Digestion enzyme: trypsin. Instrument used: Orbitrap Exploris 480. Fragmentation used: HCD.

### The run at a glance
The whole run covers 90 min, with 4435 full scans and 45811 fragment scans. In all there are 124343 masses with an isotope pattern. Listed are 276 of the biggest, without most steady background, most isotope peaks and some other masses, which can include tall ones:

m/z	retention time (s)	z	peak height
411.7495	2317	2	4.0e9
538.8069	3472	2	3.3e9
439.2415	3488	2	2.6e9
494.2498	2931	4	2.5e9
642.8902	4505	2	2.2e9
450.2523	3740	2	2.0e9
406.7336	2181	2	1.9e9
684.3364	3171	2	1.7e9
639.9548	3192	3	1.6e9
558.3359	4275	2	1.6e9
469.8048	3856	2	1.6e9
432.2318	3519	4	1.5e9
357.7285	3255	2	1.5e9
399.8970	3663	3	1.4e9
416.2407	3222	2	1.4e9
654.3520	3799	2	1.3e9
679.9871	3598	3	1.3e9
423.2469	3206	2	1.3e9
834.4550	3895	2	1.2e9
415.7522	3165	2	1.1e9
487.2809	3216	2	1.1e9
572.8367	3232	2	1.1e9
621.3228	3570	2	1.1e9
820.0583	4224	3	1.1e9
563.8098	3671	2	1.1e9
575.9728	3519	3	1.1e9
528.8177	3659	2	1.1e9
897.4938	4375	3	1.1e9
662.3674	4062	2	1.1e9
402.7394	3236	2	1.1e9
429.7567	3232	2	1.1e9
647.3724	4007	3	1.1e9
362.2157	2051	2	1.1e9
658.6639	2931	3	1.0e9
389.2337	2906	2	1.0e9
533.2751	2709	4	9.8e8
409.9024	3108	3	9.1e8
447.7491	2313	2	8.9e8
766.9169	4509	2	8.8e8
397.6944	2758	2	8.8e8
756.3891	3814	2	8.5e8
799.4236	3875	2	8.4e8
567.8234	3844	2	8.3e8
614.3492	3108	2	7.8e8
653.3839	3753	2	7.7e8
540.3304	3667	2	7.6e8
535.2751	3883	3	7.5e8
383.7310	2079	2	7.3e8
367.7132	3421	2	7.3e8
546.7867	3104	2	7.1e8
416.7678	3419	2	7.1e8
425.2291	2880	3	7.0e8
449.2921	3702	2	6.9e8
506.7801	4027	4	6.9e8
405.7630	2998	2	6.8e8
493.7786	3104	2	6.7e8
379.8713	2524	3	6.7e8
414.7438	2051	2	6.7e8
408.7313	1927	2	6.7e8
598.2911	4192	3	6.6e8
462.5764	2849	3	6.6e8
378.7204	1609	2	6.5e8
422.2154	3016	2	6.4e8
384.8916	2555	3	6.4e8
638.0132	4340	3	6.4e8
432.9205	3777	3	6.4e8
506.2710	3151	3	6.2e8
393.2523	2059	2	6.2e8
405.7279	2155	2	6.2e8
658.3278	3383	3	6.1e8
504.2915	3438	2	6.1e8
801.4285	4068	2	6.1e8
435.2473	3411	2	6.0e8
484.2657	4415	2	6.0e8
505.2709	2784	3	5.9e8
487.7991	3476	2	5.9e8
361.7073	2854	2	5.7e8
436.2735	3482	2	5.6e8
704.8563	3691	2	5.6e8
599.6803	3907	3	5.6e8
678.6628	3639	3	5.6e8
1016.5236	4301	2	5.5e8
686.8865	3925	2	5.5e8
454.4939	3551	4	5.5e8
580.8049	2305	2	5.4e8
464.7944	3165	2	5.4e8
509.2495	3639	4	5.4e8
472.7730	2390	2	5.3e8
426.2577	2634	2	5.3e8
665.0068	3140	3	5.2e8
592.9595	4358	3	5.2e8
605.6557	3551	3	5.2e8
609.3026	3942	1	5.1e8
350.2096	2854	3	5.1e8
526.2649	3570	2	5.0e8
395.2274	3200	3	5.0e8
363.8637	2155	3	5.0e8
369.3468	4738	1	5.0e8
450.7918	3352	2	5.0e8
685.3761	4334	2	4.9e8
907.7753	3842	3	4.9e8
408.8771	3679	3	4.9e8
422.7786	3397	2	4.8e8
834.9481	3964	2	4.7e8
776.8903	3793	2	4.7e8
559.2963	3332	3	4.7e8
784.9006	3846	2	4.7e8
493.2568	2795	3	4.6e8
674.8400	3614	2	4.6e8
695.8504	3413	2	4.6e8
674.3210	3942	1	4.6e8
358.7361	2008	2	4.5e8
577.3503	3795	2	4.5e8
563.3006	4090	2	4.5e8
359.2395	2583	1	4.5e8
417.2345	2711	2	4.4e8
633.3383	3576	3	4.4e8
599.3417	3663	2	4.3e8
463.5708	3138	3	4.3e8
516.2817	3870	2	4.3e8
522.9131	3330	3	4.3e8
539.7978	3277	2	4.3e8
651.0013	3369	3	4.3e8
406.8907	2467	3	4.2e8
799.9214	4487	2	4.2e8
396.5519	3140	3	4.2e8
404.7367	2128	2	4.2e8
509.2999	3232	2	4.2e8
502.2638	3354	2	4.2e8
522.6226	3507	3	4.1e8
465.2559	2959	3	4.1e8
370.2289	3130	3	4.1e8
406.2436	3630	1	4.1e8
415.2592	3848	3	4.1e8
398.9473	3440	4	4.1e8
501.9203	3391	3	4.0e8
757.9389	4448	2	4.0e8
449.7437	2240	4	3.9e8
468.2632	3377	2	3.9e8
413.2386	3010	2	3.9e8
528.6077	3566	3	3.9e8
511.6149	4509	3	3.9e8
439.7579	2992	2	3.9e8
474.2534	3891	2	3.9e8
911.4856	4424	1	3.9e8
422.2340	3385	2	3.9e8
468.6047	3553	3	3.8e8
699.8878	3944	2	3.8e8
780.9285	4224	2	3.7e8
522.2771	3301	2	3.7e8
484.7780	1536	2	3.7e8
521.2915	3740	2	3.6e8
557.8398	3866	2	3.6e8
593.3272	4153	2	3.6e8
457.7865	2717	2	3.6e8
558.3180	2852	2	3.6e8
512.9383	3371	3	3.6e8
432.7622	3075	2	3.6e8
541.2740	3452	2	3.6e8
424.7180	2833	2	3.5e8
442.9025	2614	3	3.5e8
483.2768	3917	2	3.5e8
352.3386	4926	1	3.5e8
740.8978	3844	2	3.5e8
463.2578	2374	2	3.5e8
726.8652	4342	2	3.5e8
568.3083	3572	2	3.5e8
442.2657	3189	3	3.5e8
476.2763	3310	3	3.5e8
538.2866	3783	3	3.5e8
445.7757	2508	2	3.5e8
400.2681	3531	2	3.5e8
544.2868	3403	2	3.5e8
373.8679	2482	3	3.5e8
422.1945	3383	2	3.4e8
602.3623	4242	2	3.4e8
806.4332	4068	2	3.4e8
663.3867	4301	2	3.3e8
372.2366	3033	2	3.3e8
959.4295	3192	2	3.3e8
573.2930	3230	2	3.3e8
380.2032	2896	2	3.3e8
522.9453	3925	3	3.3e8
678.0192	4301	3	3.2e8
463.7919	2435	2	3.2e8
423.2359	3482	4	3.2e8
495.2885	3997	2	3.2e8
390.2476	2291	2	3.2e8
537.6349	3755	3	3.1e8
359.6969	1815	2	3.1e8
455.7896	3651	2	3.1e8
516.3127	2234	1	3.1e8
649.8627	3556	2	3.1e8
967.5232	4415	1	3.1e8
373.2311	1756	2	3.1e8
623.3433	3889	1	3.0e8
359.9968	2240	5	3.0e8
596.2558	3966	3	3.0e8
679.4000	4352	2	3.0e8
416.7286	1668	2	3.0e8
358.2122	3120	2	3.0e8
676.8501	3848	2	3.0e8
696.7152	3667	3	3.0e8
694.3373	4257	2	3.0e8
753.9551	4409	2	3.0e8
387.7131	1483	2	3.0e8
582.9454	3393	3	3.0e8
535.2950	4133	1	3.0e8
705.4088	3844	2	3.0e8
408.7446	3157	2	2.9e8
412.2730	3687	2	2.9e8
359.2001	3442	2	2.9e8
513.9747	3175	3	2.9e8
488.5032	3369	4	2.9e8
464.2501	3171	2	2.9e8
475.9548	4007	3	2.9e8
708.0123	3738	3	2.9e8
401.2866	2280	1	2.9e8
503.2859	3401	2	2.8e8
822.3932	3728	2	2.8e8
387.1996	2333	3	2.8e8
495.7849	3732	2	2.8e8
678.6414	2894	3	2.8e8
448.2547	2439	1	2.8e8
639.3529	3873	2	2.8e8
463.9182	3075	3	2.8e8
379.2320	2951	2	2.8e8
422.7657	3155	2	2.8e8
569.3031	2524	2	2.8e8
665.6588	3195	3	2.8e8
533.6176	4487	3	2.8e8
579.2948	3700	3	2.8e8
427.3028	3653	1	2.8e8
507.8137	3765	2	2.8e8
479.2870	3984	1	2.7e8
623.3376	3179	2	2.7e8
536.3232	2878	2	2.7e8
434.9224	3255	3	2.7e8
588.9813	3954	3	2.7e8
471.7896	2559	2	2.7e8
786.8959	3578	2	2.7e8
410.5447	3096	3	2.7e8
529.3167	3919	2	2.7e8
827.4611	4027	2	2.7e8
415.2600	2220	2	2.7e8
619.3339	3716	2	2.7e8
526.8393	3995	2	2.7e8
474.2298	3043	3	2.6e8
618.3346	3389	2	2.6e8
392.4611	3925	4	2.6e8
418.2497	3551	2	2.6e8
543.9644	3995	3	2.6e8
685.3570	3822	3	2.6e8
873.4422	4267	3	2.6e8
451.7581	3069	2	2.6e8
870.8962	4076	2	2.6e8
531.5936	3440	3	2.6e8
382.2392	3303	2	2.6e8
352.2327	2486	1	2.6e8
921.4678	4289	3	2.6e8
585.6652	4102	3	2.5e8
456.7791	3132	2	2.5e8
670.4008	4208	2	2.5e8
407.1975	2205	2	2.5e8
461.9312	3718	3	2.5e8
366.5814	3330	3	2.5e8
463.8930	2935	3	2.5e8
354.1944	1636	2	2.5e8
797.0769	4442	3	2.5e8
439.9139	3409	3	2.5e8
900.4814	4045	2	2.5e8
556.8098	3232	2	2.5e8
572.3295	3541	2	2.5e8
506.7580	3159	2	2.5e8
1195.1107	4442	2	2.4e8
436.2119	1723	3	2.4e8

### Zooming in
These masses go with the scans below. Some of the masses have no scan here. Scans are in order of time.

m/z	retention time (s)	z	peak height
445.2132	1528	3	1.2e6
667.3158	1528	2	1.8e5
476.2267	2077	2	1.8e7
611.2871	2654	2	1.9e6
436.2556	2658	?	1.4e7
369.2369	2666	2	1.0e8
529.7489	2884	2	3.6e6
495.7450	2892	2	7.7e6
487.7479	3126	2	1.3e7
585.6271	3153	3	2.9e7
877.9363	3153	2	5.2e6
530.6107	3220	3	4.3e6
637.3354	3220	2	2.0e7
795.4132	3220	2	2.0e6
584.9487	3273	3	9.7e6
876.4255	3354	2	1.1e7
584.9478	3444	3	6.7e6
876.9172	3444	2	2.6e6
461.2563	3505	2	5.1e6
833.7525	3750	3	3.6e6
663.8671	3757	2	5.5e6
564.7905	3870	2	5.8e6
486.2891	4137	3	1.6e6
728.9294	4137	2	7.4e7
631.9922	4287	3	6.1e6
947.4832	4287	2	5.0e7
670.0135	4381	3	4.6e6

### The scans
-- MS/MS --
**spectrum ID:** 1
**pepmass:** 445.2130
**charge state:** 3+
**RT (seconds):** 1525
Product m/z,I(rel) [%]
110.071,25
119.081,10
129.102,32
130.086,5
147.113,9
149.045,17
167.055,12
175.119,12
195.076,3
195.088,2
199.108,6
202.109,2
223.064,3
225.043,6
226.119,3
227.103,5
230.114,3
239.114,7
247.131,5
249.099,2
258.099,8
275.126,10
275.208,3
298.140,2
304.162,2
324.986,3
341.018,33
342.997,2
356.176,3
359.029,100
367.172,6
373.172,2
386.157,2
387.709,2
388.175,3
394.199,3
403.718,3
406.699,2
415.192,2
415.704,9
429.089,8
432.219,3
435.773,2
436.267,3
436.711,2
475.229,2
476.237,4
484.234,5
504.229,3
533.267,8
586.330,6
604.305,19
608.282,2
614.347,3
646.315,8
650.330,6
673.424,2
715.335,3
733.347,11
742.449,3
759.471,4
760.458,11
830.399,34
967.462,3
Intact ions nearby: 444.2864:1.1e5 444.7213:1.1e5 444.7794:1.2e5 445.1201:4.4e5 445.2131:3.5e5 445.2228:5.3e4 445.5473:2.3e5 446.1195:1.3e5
Identified fragments: y_1 at 175.119, y_2 at 304.162, y_3 at 432.219, y_4 at 533.267, y_5 at 604.305, y_6 at 733.347, y_7 at 830.399, y_7^2 at 415.704, y_8 at 967.462, y_8^2 at 484.234, b_2 at 230.114, b_3 at 367.172, b_4 at 504.229, y_3-17 at 415.192, y_6-18 at 715.335, y_7-18^2 at 406.699, y_8-18^2 at 475.229, y_10-17^2 at 608.282, a_4 at 476.237, PEA internal at 298.140, imm. H at 110.071
Peptide candidates:
1. TQHHPEATQER (very strong)

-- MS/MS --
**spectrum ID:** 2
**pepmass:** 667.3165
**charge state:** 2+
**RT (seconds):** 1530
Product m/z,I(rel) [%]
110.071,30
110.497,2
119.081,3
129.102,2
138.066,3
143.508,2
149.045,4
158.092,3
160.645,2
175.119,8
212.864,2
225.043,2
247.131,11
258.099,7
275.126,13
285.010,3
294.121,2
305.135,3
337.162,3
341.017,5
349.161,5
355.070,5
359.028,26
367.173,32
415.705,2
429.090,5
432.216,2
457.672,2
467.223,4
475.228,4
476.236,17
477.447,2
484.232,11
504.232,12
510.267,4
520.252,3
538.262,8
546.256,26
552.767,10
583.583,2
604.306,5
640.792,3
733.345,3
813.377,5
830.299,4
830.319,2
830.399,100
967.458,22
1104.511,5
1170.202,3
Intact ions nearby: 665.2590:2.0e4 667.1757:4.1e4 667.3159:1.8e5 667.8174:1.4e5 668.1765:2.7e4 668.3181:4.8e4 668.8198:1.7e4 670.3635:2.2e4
The same neutral mass as scan 1, at another charge and at about the same time. Recurring here: that scan's y_1, y_3, y_5, y_6, y_7, y_7^2, y_8 and y_8^2.
Identified fragments: y_1 at 175.119, y_3 at 432.216, y_5 at 604.306, y_6 at 733.345, y_7 at 830.399, y_7^2 at 415.705, y_8 at 967.458, y_8^2 at 484.232, y_9 at 1104.511, y_9^2 at 552.767, b_3 at 367.173, b_4 at 504.232, y_1-17 at 158.092, y_7-17 at 813.377, y_8-18^2 at 475.228, b_3-18 at 349.161, a_4 at 476.236, HH-28 internal at 247.131, HH internal at 275.126, imm. H at 110.071
Peptide candidates:
1. TQHHPEATQER (very strong)

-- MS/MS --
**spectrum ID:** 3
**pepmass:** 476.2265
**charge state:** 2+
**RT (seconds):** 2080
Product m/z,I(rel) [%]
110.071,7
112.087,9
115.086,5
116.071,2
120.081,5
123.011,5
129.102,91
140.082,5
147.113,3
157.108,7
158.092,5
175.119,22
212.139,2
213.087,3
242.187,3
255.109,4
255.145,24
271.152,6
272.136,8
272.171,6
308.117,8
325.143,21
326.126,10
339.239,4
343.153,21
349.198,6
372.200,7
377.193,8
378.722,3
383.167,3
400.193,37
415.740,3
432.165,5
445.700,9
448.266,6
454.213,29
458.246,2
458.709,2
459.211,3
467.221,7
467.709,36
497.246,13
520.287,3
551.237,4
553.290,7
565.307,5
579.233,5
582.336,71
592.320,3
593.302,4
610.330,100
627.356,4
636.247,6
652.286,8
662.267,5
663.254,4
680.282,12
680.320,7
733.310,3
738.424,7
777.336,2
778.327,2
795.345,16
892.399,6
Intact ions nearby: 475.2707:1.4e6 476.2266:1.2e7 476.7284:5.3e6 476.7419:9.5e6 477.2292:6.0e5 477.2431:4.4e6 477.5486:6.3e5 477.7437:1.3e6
Identified fragments: y_1 at 175.119, y_2 at 272.171, y_4 at 520.287, y_5 at 680.320, y_6 at 795.345, b_2 at 272.136, b_3 at 432.165, b_4 at 579.233, b_5 at 680.282, b_6 at 777.336, y_1-18 at 157.108, y_1-17 at 158.092, y_2-17 at 255.145, b_2-17 at 255.109, b_5-18 at 662.267, b_5-17 at 663.254, a_4 at 551.237, a_5 at 652.286, prec-18^2 at 467.221, prec-17^2 at 467.709, imm. R-17 at 112.087, imm. F at 120.081
Peptide candidates:
1. RDC[Carbamidomethyl]FTPR (very strong)

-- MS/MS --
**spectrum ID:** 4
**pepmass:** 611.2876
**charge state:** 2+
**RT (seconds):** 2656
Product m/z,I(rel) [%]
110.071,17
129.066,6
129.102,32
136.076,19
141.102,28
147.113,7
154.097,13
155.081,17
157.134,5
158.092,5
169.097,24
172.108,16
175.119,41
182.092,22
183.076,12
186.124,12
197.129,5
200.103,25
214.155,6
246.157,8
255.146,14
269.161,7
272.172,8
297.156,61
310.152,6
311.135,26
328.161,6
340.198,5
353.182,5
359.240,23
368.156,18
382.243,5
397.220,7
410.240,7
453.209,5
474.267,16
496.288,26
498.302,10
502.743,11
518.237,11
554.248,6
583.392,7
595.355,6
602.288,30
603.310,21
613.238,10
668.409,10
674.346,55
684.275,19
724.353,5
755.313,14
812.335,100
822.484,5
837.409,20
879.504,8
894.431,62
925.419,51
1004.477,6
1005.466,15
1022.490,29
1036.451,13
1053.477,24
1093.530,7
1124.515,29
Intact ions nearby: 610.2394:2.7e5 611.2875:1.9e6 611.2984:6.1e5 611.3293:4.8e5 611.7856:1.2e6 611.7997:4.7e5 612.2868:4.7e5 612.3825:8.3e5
Identified fragments: y_1 at 175.119, y_3 at 453.209, y_4 at 613.238, y_5 at 684.275, y_6 at 755.313, y_7 at 812.335, y_8 at 925.419, y_9 at 1053.477, y_10 at 1124.515, b_2 at 169.097, b_3 at 297.156, b_4 at 410.240, y_1-17 at 158.092, y_9-17 at 1036.451, y_9-18^2 at 518.237, y_10-17^2 at 554.248, a_2 at 141.102, a_3 at 269.161, a_4 at 382.243, GA internal at 129.066, AQ-28 internal at 172.108, AQ internal at 200.103, imm. Y at 136.076
Peptide candidates:
1. PAQLGAAC[Carbamidomethyl]YDR (very strong)

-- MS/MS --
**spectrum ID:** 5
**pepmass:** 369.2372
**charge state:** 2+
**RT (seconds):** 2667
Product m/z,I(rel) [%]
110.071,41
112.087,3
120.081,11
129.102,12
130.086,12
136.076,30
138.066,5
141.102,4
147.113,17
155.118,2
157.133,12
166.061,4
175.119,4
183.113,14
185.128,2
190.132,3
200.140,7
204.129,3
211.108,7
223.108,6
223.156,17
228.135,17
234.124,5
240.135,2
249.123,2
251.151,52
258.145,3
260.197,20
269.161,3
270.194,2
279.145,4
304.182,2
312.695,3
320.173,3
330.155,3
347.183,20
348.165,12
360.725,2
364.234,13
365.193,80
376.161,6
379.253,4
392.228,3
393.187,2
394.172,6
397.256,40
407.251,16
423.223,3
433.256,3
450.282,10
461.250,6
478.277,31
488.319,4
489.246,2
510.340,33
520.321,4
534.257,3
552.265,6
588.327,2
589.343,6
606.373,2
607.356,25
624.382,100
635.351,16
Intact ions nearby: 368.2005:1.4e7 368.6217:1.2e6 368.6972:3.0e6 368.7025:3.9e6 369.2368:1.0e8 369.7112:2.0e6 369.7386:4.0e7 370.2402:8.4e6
Identified fragments: -
Peptide candidates: unknown

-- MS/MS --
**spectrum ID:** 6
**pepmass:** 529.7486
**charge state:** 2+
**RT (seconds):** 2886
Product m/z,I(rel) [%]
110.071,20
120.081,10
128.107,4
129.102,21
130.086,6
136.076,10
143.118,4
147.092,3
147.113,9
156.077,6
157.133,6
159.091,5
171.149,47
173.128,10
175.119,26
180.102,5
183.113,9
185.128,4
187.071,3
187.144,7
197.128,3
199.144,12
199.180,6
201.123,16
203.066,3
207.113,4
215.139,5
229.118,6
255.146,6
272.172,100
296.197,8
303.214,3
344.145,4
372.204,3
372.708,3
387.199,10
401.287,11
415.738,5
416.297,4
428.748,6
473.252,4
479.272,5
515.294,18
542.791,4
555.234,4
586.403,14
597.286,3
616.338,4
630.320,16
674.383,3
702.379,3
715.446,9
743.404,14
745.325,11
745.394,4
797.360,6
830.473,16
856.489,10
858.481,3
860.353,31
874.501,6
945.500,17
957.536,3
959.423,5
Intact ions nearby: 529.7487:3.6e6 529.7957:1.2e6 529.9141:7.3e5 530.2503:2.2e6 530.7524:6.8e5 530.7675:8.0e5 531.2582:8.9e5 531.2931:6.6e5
Identified fragments: y_1 at 175.119, y_2 at 272.172, y_3 at 387.199, y_6 at 745.325, y_7 at 860.353, y_8 at 959.423, b_2 at 199.144, y_2-17 at 255.146, a_2 at 171.149, imm. W at 159.091
Peptide candidates:
1. VVDGWDDPR (very strong)

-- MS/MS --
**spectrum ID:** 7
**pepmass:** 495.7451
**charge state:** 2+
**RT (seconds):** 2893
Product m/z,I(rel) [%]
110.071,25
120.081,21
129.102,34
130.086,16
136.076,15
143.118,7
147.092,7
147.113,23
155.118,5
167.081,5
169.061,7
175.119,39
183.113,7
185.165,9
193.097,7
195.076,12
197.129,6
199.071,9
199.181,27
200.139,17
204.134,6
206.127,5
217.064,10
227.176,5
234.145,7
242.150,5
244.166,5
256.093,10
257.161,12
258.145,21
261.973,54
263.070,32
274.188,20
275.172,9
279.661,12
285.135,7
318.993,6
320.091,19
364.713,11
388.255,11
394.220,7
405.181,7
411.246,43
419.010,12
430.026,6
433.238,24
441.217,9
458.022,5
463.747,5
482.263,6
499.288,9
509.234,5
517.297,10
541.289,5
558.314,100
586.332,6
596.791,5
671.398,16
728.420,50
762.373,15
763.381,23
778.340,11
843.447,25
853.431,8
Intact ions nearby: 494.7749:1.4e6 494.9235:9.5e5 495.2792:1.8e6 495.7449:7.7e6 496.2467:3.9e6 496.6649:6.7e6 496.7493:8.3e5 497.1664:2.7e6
Identified fragments: y_1 at 175.119, y_2 at 274.188, y_3 at 411.246, y_4 at 558.314, y_4^2 at 279.661, y_5 at 671.398, y_6 at 728.420, y_6^2 at 364.713, y_7 at 843.447, b_2 at 263.070, b_3 at 320.091, y_2-17 at 257.161, y_3-17 at 394.220, y_4-17 at 541.289, b_2-64 at 199.071, b_3-64 at 256.093, prec-64^2 at 463.747, FH internal at 285.135, imm. H at 110.071, imm. F at 120.081
Peptide candidates:
1. M[Oxidation]DGIFHVR (very strong)

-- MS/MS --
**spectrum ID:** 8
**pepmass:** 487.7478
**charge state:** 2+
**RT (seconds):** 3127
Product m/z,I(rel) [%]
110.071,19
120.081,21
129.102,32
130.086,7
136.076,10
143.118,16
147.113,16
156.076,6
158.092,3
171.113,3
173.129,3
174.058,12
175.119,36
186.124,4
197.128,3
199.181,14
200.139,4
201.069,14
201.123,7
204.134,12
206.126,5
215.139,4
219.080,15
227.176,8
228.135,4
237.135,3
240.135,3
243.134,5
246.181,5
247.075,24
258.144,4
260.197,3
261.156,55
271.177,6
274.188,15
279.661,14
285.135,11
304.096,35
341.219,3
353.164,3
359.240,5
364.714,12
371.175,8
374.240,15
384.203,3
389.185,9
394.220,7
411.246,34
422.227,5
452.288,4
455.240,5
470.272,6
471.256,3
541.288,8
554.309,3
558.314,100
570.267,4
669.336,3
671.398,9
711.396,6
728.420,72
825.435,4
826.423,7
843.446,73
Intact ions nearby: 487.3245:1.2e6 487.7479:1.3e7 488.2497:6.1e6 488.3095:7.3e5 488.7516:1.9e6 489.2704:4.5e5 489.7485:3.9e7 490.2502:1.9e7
Compared with scan 7, this peptide measures about 15.99 Da lighter. Recurring here: that scan's y_2, y_3, y_4, y_4^2, y_5, y_6, y_6^2 and y_7. Moved by the same mass: that scan's b_2 to 247.075, b_3 to 304.096.
Identified fragments: y_1 at 175.119, y_2 at 274.188, y_3 at 411.246, y_4 at 558.314, y_4^2 at 279.661, y_5 at 671.398, y_6 at 728.420, y_6^2 at 364.714, y_7 at 843.446, y_7^2 at 422.227, b_2 at 247.075, b_3 at 304.096, y_1-17 at 158.092, y_3-17 at 394.220, y_4-17 at 541.288, y_6-17 at 711.396, y_7-18 at 825.435, y_7-17 at 826.423, a_2 at 219.080, GI-28 internal at 143.118, GI internal at 171.113, HV internal at 237.135, FH internal at 285.135, FHV internal at 384.203, GIFH internal at 455.240, imm. H at 110.071, imm. F at 120.081
Peptide candidates:
1. MDGIFHVR (very strong)

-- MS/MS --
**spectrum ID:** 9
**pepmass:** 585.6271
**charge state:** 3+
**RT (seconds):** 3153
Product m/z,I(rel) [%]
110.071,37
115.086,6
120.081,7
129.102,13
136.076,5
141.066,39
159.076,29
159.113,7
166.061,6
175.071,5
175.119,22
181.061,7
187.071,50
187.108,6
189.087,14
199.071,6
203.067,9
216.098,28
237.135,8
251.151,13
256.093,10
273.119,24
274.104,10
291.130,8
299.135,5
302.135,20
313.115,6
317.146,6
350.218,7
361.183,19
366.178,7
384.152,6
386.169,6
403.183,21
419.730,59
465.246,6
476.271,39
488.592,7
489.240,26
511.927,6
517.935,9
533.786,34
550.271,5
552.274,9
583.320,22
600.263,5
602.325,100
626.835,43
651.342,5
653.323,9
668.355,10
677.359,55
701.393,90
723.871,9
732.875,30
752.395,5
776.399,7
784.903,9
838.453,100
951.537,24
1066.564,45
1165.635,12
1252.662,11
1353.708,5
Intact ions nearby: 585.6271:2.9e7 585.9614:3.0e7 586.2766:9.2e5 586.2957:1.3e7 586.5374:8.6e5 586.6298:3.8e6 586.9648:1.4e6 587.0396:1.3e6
Identified fragments: y_1 at 175.119, y_3 at 361.183, y_4 at 489.240, y_5 at 602.325, y_6 at 701.393, y_7 at 838.453, y_7^2 at 419.730, y_8 at 951.537, y_8^2 at 476.271, y_9 at 1066.564, y_9^2 at 533.786, y_10 at 1165.635, y_10^2 at 583.320, y_11 at 1252.662, y_11^2 at 626.835, y_12 at 1353.708, y_12^2 at 677.359, y_14^2 at 784.903, b_2 at 187.071, b_3 at 274.104, y_12-18^2 at 668.355, y_13-17^2 at 732.875, y_14-17^2 at 776.399, b_3-18 at 256.093, b_4-18 at 384.152, a_2 at 159.076, SV-28 internal at 159.113, DS-28 internal at 175.071, SV internal at 187.108, TS internal at 189.087, DS internal at 203.067, SQ internal at 216.098, HV internal at 237.135, IH internal at 251.151, SQT-18 internal at 299.135, SVD internal at 302.135, SQT internal at 317.146, IHV internal at 350.218, DIH internal at 366.178, TSVD internal at 403.183, VDIH internal at 465.246, imm. H at 110.071
Peptide candidates:
1. ADSQTSVDIHVLQGER (very strong)

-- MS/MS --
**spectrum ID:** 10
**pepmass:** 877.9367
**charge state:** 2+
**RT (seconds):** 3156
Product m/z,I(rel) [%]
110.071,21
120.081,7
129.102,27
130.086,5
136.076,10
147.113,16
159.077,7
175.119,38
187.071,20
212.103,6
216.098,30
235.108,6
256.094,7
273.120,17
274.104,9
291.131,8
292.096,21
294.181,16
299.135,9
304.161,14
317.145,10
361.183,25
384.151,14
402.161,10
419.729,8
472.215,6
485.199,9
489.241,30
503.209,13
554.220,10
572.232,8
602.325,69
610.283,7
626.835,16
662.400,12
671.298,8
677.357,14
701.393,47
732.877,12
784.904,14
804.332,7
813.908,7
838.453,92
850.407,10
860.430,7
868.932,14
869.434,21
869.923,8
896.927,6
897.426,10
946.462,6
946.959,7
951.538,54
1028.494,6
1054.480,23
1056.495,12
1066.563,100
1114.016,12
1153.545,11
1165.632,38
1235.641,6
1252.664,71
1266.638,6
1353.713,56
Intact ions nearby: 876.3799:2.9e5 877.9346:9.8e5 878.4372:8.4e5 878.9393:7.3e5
The same neutral mass as scan 9, at another charge and at about the same time. The peaks in common include scan 9's y_8, y_9, y_10, y_11, y_11^2, y_12, y_12^2 and y_14^2.
Identified fragments: y_1 at 175.119, y_2 at 304.161, y_3 at 361.183, y_4 at 489.241, y_5 at 602.325, y_6 at 701.393, y_7 at 838.453, y_8 at 951.538, y_9 at 1066.563, y_10 at 1165.632, y_11 at 1252.664, y_11^2 at 626.835, y_12 at 1353.713, y_12^2 at 677.357, y_14^2 at 784.904, b_2 at 187.071, b_3 at 274.104, b_4 at 402.161, b_5 at 503.209, b_8 at 804.332, b_10 at 1054.480, b_11 at 1153.545, b_12 at 1266.638, y_4-17 at 472.215, y_11-17 at 1235.641, y_13-17^2 at 732.877, b_3-18 at 256.094, b_4-18 at 384.151, b_5-18 at 485.199, b_6-18 at 572.232, b_7-18 at 671.298, a_2 at 159.077, prec-18^2 at 868.932, SQ internal at 216.098, SQT-18 internal at 299.135, SQT internal at 317.145, imm. H at 110.071, prec-18^2+i at 869.434
Peptide candidates:
1. ADSQTSVDIHVLQGER (very strong)

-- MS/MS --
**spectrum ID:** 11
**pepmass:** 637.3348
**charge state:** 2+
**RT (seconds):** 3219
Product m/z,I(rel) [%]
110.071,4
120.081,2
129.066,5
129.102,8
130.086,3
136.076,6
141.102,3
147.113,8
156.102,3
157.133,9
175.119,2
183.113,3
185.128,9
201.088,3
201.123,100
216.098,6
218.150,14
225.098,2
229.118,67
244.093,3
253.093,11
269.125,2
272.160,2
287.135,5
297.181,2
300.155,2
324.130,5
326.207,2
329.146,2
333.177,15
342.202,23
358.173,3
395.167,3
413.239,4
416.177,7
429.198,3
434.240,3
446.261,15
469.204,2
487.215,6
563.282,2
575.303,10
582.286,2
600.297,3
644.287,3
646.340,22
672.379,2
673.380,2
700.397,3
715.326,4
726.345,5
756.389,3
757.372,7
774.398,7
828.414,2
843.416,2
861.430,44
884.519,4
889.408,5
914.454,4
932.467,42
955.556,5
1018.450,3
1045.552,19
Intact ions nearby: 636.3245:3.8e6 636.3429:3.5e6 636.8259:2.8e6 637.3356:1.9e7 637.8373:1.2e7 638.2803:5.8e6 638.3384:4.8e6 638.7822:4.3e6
Identified fragments: y_1 at 147.113, y_2 at 218.150, y_3 at 333.177, y_4 at 446.261, y_5 at 575.303, y_6 at 646.340, y_7 at 774.398, y_8 at 861.430, y_9 at 932.467, y_10 at 1045.552, b_2 at 229.118, b_3 at 342.202, b_4 at 413.239, b_8 at 828.414, y_1-18 at 129.102, y_1-17 at 130.086, y_7-18 at 756.389, y_7-17 at 757.372, y_8-18 at 843.416, y_9-18 at 914.454, a_2 at 201.123, LA-28 internal at 157.133, LA internal at 185.128, AE internal at 201.088, SQ internal at 216.098, ASQ-18 internal at 269.125, LAS internal at 272.160, ASQ internal at 287.135, IDA internal at 300.155, QAE internal at 329.146, ASQA internal at 358.173, SQAE internal at 416.177, AEID internal at 429.198
Peptide candidates:
1. DILASQAEIDAK (very strong)
Probable co-eluting peptide: GAEEYYEWTK, 2+, precursor 638.28. Ions: b_2 at 129.066, y_3 at 434.240, y_4 at 563.282, y_5 at 726.345, y_6 at 889.408, y_7 at 1018.450

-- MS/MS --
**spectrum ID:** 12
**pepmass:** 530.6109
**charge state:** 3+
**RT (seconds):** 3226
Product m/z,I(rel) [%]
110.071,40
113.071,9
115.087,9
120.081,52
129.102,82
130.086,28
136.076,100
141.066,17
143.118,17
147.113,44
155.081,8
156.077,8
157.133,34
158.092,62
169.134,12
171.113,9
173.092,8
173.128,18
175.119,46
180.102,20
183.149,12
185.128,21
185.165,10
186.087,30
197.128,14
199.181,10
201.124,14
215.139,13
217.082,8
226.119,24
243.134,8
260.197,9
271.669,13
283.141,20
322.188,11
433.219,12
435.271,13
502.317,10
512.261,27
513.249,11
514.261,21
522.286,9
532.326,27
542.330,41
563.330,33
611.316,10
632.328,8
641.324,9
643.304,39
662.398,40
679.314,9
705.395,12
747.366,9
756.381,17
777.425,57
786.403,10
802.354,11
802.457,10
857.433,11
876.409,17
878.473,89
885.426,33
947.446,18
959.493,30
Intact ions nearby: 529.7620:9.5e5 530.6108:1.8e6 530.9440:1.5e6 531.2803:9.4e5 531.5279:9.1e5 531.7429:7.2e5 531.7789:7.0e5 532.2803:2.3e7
Identified fragments: y_1 at 147.113, y_2 at 260.197, y_5 at 542.330, y_5^2 at 271.669, y_6 at 705.395, b_4 at 514.261, b_5 at 643.304, b_6 at 756.381, b_7 at 885.426, y_1-18 at 129.102, y_1-17 at 130.086, a_7 at 857.433, PGQ internal at 283.141, imm. Y at 136.076
Peptide candidates:
1. RIEDELEYPGQIK (very strong)

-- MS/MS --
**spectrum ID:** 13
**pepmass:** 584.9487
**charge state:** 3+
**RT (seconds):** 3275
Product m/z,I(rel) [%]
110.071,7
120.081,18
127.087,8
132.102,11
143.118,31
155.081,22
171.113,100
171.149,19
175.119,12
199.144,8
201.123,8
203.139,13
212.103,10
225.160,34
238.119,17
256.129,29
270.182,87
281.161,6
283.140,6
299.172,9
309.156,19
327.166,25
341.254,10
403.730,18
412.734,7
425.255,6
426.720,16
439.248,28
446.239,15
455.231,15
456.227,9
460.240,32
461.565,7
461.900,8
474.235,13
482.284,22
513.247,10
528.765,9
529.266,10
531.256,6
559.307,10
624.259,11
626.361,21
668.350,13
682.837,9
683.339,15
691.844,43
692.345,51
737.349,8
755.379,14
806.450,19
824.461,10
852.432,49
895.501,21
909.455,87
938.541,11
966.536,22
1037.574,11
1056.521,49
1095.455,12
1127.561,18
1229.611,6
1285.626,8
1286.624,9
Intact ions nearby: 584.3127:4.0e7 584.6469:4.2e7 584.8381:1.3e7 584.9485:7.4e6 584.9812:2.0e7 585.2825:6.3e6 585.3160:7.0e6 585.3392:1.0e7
Identified fragments: y_4 at 460.240, y_5 at 559.307, b_5 at 624.259, b_6 at 737.349, b_10 at 1095.455, a_2 at 201.123, imm. H at 110.071
Peptide candidates:
1. DLEHELN[Deamidated]GADVVPSEK (weak)

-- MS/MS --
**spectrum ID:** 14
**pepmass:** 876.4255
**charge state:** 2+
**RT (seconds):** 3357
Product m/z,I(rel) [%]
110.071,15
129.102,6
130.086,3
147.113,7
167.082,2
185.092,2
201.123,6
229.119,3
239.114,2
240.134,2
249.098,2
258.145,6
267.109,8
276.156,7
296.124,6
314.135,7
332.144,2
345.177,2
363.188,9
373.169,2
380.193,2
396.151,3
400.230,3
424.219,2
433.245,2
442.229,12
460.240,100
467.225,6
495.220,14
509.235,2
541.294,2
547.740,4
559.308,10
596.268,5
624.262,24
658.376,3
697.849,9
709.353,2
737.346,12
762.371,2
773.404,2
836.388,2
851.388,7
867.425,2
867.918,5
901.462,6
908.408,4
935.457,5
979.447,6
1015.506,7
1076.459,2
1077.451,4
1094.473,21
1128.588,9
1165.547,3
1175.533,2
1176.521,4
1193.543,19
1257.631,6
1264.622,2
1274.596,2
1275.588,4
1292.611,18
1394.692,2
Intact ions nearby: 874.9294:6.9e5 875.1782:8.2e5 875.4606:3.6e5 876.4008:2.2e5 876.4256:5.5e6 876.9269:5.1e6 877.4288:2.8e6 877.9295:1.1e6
Identified fragments: y_1 at 147.113, y_2 at 276.156, y_3 at 363.188, y_4 at 460.240, y_5 at 559.308, y_6 at 658.376, y_7 at 773.404, y_9 at 901.462, y_10 at 1015.506, y_11 at 1128.588, y_12 at 1257.631, y_13 at 1394.692, y_13^2 at 697.849, y_14^2 at 762.371, b_2 at 229.119, b_4 at 495.220, b_5 at 624.262, b_6 at 737.346, b_7 at 851.388, b_8 at 908.408, b_9 at 979.447, b_10 at 1094.473, b_10^2 at 547.740, b_11 at 1193.543, b_12 at 1292.611, y_1-18 at 129.102, y_1-17 at 130.086, y_2-18 at 258.145, y_3-18 at 345.177, y_4-18 at 442.229, y_5-18 at 541.294, b_10-18 at 1076.459, b_10-17 at 1077.451, b_11-18 at 1175.533, b_11-17 at 1176.521, b_12-18 at 1274.596, b_12-17 at 1275.588, a_2 at 201.123, a_4 at 467.225, a_5 at 596.268, a_6 at 709.353, a_11 at 1165.547, a_12 at 1264.622, prec-18^2 at 867.425, prec-17^2 at 867.918, PS-18 internal at 167.082, PS internal at 185.092, EH-28 internal at 239.114, EH-18 internal at 249.098, EH internal at 267.109, PSE-18 internal at 296.124, PSE internal at 314.135, LEH internal at 380.193, EHE internal at 396.151, LEHE internal at 509.235, imm. H at 110.071
Peptide candidates:
1. DLEHELNGADVVPSEK (very strong)

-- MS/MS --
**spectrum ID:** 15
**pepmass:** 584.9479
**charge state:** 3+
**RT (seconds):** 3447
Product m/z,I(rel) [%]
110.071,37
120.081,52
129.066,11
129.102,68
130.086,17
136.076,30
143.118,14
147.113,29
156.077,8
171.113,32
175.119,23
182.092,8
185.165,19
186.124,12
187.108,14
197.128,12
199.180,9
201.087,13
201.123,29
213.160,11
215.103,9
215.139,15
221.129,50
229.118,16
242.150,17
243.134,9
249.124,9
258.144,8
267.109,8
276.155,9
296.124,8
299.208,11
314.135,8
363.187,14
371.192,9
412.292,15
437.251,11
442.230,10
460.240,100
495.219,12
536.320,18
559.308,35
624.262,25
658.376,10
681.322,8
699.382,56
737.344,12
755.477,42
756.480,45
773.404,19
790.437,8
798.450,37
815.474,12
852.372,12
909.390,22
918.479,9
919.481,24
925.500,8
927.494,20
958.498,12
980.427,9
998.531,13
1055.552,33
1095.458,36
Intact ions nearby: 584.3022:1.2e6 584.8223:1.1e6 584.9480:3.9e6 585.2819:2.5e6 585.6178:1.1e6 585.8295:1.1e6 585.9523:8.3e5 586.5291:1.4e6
Against scan 14, this peptide measures about 0.99 Da heavier. Shared peaks include that scan's b_6, y_1, y_2, y_3, y_4, y_5, y_6 and y_7. Moved by the same mass: that scan's b_7 to 852.372, b_8 to 909.390, b_9 to 980.427, b_10 to 1095.458.
Identified fragments: y_1 at 147.113, y_2 at 276.155, y_3 at 363.187, y_4 at 460.240, y_5 at 559.308, y_6 at 658.376, y_7 at 773.404, b_2 at 229.118, b_4 at 495.219, b_5 at 624.262, b_6 at 737.344, b_7 at 852.372, b_8 at 909.390, b_9 at 980.427, b_10 at 1095.458, y_1-18 at 129.102, y_1-17 at 130.086, y_2-18 at 258.144, y_4-18 at 442.230, a_2 at 201.123, PSE-18 internal at 296.124, PSE internal at 314.135, imm. H at 110.071
Peptide candidates:
1. DLEHELN[Deamidated]GADVVPSEK (very strong)

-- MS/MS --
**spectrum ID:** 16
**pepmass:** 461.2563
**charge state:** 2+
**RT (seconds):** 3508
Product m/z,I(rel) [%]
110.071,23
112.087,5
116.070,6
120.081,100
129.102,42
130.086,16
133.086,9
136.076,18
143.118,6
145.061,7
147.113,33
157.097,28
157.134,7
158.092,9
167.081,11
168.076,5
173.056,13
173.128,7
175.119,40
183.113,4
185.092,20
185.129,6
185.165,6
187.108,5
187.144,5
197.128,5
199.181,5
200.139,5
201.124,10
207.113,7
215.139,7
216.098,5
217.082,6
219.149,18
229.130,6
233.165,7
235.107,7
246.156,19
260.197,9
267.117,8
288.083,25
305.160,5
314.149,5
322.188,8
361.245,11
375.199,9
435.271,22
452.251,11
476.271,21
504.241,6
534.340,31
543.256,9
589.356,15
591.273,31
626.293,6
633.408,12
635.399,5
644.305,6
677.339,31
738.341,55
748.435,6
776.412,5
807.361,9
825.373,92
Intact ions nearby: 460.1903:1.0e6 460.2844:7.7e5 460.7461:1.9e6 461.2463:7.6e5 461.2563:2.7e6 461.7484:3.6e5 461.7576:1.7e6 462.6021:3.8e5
Identified fragments: y_1 at 147.113, y_2 at 260.197, y_3 at 361.245, y_4 at 476.271, y_5 at 589.356, y_1-18 at 129.102, y_1-17 at 130.086, y_7-17 at 776.412, b_2-18 at 168.076, b_5-18 at 543.256, b_6-18 at 644.305, a_2 at 158.092, a_3 at 305.160, prec-18^2 at 452.251, imm. F at 120.081
Peptide candidates:
1. QGFLDTLK (very strong)

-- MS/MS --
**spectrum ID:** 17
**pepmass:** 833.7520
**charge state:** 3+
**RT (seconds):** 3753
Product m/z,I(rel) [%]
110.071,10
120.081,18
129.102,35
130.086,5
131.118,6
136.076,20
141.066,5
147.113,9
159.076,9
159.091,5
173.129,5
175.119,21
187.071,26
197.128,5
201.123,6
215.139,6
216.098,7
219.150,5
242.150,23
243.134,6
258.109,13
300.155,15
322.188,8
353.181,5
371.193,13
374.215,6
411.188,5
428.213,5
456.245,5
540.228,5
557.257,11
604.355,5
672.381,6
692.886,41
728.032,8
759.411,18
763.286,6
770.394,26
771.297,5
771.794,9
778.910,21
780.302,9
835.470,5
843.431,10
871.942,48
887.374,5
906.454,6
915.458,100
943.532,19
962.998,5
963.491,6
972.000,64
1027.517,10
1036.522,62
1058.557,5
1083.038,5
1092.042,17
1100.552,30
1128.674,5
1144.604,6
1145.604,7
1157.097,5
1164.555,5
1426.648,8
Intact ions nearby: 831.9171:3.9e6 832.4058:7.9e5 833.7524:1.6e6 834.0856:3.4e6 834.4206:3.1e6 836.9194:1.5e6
Identified fragments: y_1 at 175.119, y_3 at 374.215, y_6 at 672.381, y_7 at 759.411, y_9 at 943.532, y_10 at 1058.557, y_13^2 at 692.886, y_15^2 at 778.910, y_16^2 at 843.431, y_17^2 at 871.942, y_18^2 at 915.458, y_19^2 at 972.000, y_20^2 at 1036.522, y_21^2 at 1100.552, y_22^2 at 1157.097, b_2 at 187.071, b_3 at 300.155, b_4 at 428.213, b_5 at 557.257, y_15-17^2 at 770.394, y_18-18^2 at 906.454, y_19-18^2 at 962.998, y_19-17^2 at 963.491, y_20-18^2 at 1027.517, y_21-17^2 at 1092.042, b_4-17 at 411.188, b_5-17 at 540.228, a_2 at 159.076, LS-28 internal at 173.129, LS internal at 201.123, EI-28 internal at 215.139, IQ internal at 242.150, EI internal at 243.134, QE internal at 258.109, EIQ-18 internal at 353.181, EIQ internal at 371.193
Peptide candidates:
1. GEIQELSGEGDGRLDAISNALQAR (very strong)

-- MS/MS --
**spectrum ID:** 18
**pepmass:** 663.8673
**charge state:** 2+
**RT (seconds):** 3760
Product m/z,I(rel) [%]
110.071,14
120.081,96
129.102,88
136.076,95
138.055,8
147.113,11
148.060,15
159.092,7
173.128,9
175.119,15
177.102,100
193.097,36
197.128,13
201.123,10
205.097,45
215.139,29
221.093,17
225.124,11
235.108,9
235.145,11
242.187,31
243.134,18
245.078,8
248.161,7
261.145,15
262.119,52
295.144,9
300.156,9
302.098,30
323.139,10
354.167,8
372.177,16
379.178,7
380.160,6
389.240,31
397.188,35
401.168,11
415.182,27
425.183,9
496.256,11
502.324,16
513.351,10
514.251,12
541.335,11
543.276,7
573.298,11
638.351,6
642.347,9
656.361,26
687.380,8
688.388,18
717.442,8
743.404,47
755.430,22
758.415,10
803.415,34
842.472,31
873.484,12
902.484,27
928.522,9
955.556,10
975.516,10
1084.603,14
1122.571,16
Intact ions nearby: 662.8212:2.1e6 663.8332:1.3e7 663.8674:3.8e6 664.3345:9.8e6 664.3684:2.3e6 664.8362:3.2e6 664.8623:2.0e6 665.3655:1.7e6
Identified fragments: y_1 at 175.119, y_5 at 573.298, y_7 at 743.404, y_8 at 842.472, y_9 at 955.556, y_10 at 1084.603, b_2 at 243.134, b_3 at 372.177, b_2-18 at 225.124, b_3-18 at 354.167, a_2 at 215.139
Peptide candidates:
1. EIEIVGLTEAPR (very strong)

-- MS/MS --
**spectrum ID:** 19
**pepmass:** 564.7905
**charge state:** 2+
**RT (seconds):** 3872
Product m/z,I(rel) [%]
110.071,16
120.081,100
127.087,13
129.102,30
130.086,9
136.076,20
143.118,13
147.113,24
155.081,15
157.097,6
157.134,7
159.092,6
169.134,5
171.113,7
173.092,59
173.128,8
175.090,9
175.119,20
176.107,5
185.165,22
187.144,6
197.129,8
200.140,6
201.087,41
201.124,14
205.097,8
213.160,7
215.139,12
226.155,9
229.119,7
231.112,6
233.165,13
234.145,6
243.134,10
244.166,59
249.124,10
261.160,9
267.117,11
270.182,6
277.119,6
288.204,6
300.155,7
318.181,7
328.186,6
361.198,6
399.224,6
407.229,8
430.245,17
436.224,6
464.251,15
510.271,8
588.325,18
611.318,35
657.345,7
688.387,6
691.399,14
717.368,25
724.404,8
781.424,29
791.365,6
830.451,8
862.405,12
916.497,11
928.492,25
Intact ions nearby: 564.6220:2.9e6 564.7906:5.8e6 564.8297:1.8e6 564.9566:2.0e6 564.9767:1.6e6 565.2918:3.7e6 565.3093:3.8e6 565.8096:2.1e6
Identified fragments: y_1 at 147.113, y_2 at 244.166, y_3 at 407.229, y_4 at 464.251, y_5 at 611.318, y_6 at 724.404, y_7 at 781.424, y_8 at 928.492, b_2 at 201.087, y_1-18 at 129.102, y_1-17 at 130.086, y_2-18 at 226.155, a_2 at 173.092, GI-28 internal at 143.118, GI internal at 171.113, FG internal at 205.097, IF-28 internal at 233.165, EF-28 internal at 249.124, IF internal at 261.160, EF internal at 277.119, FGI internal at 318.181, imm. F at 120.081, imm. Y at 136.076
Peptide candidates:
1. AEFGIFGYPK (very strong)

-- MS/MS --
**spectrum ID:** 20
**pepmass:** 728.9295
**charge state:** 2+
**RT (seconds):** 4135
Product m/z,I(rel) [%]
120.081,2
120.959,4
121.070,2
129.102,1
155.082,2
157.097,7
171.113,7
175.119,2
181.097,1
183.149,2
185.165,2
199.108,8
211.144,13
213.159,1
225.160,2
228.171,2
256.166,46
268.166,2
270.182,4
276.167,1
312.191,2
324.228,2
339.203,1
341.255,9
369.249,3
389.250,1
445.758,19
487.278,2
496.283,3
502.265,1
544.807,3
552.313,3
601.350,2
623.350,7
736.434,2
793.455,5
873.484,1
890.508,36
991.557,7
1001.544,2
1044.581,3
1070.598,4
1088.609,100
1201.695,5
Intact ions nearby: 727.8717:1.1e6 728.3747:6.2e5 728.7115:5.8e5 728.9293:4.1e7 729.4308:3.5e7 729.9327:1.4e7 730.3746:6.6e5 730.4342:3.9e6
Identified fragments: y_1 at 175.119, y_2 at 276.167, y_3 at 389.250, y_4 at 552.313, y_5 at 623.350, y_6 at 736.434, y_7 at 793.455, y_8 at 890.508, y_8^2 at 445.758, y_9 at 991.557, y_9^2 at 496.283, y_10 at 1088.609, y_10^2 at 544.807, y_11 at 1201.695, y_11^2 at 601.350, b_2 at 157.097, b_3 at 256.166, b_4 at 369.249, y_8-17 at 873.484, y_9-18^2 at 487.278, y_10-18 at 1070.598, a_2 at 129.102, a_3 at 228.171, a_4 at 341.255, PG internal at 155.082, GI internal at 171.113, PT-18 internal at 181.097, LP-28 internal at 183.149, VL-28 internal at 185.165, PT internal at 199.108, LP internal at 211.144, VL internal at 213.159, PGI internal at 268.166, GVL internal at 270.182, LPT internal at 312.191, PGIA internal at 339.203, PGIAY internal at 502.265
Peptide candidates:
1. VGVLPTPGIAYLTR (very strong)

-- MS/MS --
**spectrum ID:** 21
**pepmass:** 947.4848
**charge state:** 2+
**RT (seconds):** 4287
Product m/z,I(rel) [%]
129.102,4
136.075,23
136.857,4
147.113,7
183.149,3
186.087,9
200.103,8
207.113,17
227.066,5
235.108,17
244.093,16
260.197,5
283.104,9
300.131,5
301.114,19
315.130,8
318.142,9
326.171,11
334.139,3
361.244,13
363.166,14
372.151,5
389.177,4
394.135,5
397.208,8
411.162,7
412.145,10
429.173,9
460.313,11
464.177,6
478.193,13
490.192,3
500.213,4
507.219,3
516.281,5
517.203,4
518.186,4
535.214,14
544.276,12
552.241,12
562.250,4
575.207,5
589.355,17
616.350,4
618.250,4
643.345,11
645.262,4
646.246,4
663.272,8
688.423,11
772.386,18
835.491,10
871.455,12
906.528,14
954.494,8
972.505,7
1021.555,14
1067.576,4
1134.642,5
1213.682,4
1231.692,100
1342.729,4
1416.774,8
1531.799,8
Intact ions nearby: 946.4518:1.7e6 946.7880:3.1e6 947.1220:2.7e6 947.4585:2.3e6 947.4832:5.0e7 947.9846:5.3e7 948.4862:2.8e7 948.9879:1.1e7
Identified fragments: y_1 at 147.113, y_2 at 260.197, y_3 at 361.244, y_4 at 460.313, y_5 at 589.355, y_6 at 688.423, y_7 at 835.491, y_8 at 906.528, y_9 at 1021.555, y_10 at 1134.642, y_11 at 1231.692, y_11^2 at 616.350, y_13 at 1416.774, y_14 at 1531.799, b_2 at 235.108, b_3 at 363.166, b_4 at 478.193, b_5 at 535.214, b_6 at 663.272, y_1-18 at 129.102, y_11-18 at 1213.682, y_12-17 at 1342.729, b_5-18 at 517.203, b_5-17 at 518.186, b_6-18 at 645.262, b_6-17 at 646.246, a_2 at 207.113, a_5 at 507.219, GQ internal at 186.087, AQ internal at 200.103, QD internal at 244.093, QDG internal at 301.114, AQD internal at 315.130, PLD internal at 326.171, DAF internal at 334.139, AQDG internal at 372.151, PLDA internal at 397.208, QDGQ internal at 429.173, PLDAF internal at 544.276, PLDAFV internal at 643.345, imm. Y at 136.075
Peptide candidates:
1. YAQDGQPLDAFVEVTLK (very strong)

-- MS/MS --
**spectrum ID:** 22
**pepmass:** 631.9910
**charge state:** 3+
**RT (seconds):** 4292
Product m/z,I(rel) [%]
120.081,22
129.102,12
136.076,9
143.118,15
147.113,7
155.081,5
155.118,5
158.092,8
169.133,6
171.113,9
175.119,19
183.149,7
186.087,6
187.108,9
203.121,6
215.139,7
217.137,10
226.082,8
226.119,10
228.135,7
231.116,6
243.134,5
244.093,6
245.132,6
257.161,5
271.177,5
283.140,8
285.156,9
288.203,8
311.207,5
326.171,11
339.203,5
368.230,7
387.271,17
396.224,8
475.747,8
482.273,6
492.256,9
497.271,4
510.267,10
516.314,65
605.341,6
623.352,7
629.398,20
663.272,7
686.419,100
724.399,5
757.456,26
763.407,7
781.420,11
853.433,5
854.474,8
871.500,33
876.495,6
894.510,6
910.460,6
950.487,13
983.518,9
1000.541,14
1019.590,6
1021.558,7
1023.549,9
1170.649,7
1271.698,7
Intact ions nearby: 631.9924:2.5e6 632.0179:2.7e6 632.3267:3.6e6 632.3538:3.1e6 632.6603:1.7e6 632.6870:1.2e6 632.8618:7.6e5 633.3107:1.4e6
Same neutral mass as scan 21, at another charge and at about the same time. Recurring here: scan 21's b_6, y_1 and y_9.
Identified fragments: y_1 at 147.113, y_9 at 1021.558, b_6 at 663.272, y_1-18 at 129.102, imm. F at 120.081, imm. Y at 136.076
Peptide candidates:
1. YAQDGQPLDAFVEVTLK (weak)

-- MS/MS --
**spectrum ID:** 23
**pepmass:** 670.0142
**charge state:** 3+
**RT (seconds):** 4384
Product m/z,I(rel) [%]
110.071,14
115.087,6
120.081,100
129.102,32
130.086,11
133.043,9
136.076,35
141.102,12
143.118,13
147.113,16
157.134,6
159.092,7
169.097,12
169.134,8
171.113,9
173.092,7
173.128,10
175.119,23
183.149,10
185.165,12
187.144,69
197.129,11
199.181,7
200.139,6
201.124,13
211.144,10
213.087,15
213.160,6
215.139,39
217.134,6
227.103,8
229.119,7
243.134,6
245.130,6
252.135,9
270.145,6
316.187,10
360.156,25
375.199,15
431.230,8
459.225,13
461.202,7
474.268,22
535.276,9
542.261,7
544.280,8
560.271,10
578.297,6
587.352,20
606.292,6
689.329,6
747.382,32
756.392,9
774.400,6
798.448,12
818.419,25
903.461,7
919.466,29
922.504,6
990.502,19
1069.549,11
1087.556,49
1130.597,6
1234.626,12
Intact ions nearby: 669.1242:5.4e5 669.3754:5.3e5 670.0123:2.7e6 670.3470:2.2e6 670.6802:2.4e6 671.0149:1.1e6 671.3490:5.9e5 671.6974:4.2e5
Identified fragments: -
Peptide candidates: not identified

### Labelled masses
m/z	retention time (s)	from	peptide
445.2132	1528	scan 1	TQHHPEATQER
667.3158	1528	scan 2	TQHHPEATQER
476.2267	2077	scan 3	RDC[Carbamidomethyl]FTPR
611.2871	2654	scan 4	PAQLGAAC[Carbamidomethyl]YDR
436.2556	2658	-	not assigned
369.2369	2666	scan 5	not assigned
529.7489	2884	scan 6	VVDGWDDPR
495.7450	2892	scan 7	M[Oxidation]DGIFHVR
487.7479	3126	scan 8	MDGIFHVR
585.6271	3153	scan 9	ADSQTSVDIHVLQGER
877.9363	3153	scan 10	ADSQTSVDIHVLQGER
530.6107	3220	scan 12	RIEDELEYPGQIK
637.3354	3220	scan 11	DILASQAEIDAK
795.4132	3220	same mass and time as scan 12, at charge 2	RIEDELEYPGQIK
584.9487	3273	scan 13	DLEHELN[Deamidated]GADVVPSEK (only a guess)
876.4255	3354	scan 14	DLEHELNGADVVPSEK
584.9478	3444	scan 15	DLEHELN[Deamidated]GADVVPSEK
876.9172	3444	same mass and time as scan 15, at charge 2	DLEHELN[Deamidated]GADVVPSEK
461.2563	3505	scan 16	QGFLDTLK
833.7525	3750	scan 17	GEIQELSGEGDGRLDAISNALQAR
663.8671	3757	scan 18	EIEIVGLTEAPR
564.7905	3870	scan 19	AEFGIFGYPK
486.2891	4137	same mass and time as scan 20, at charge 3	VGVLPTPGIAYLTR
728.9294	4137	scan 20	VGVLPTPGIAYLTR
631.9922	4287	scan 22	YAQDGQPLDAFVEVTLK (uncertain)
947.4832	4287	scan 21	YAQDGQPLDAFVEVTLK
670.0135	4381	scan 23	not assigned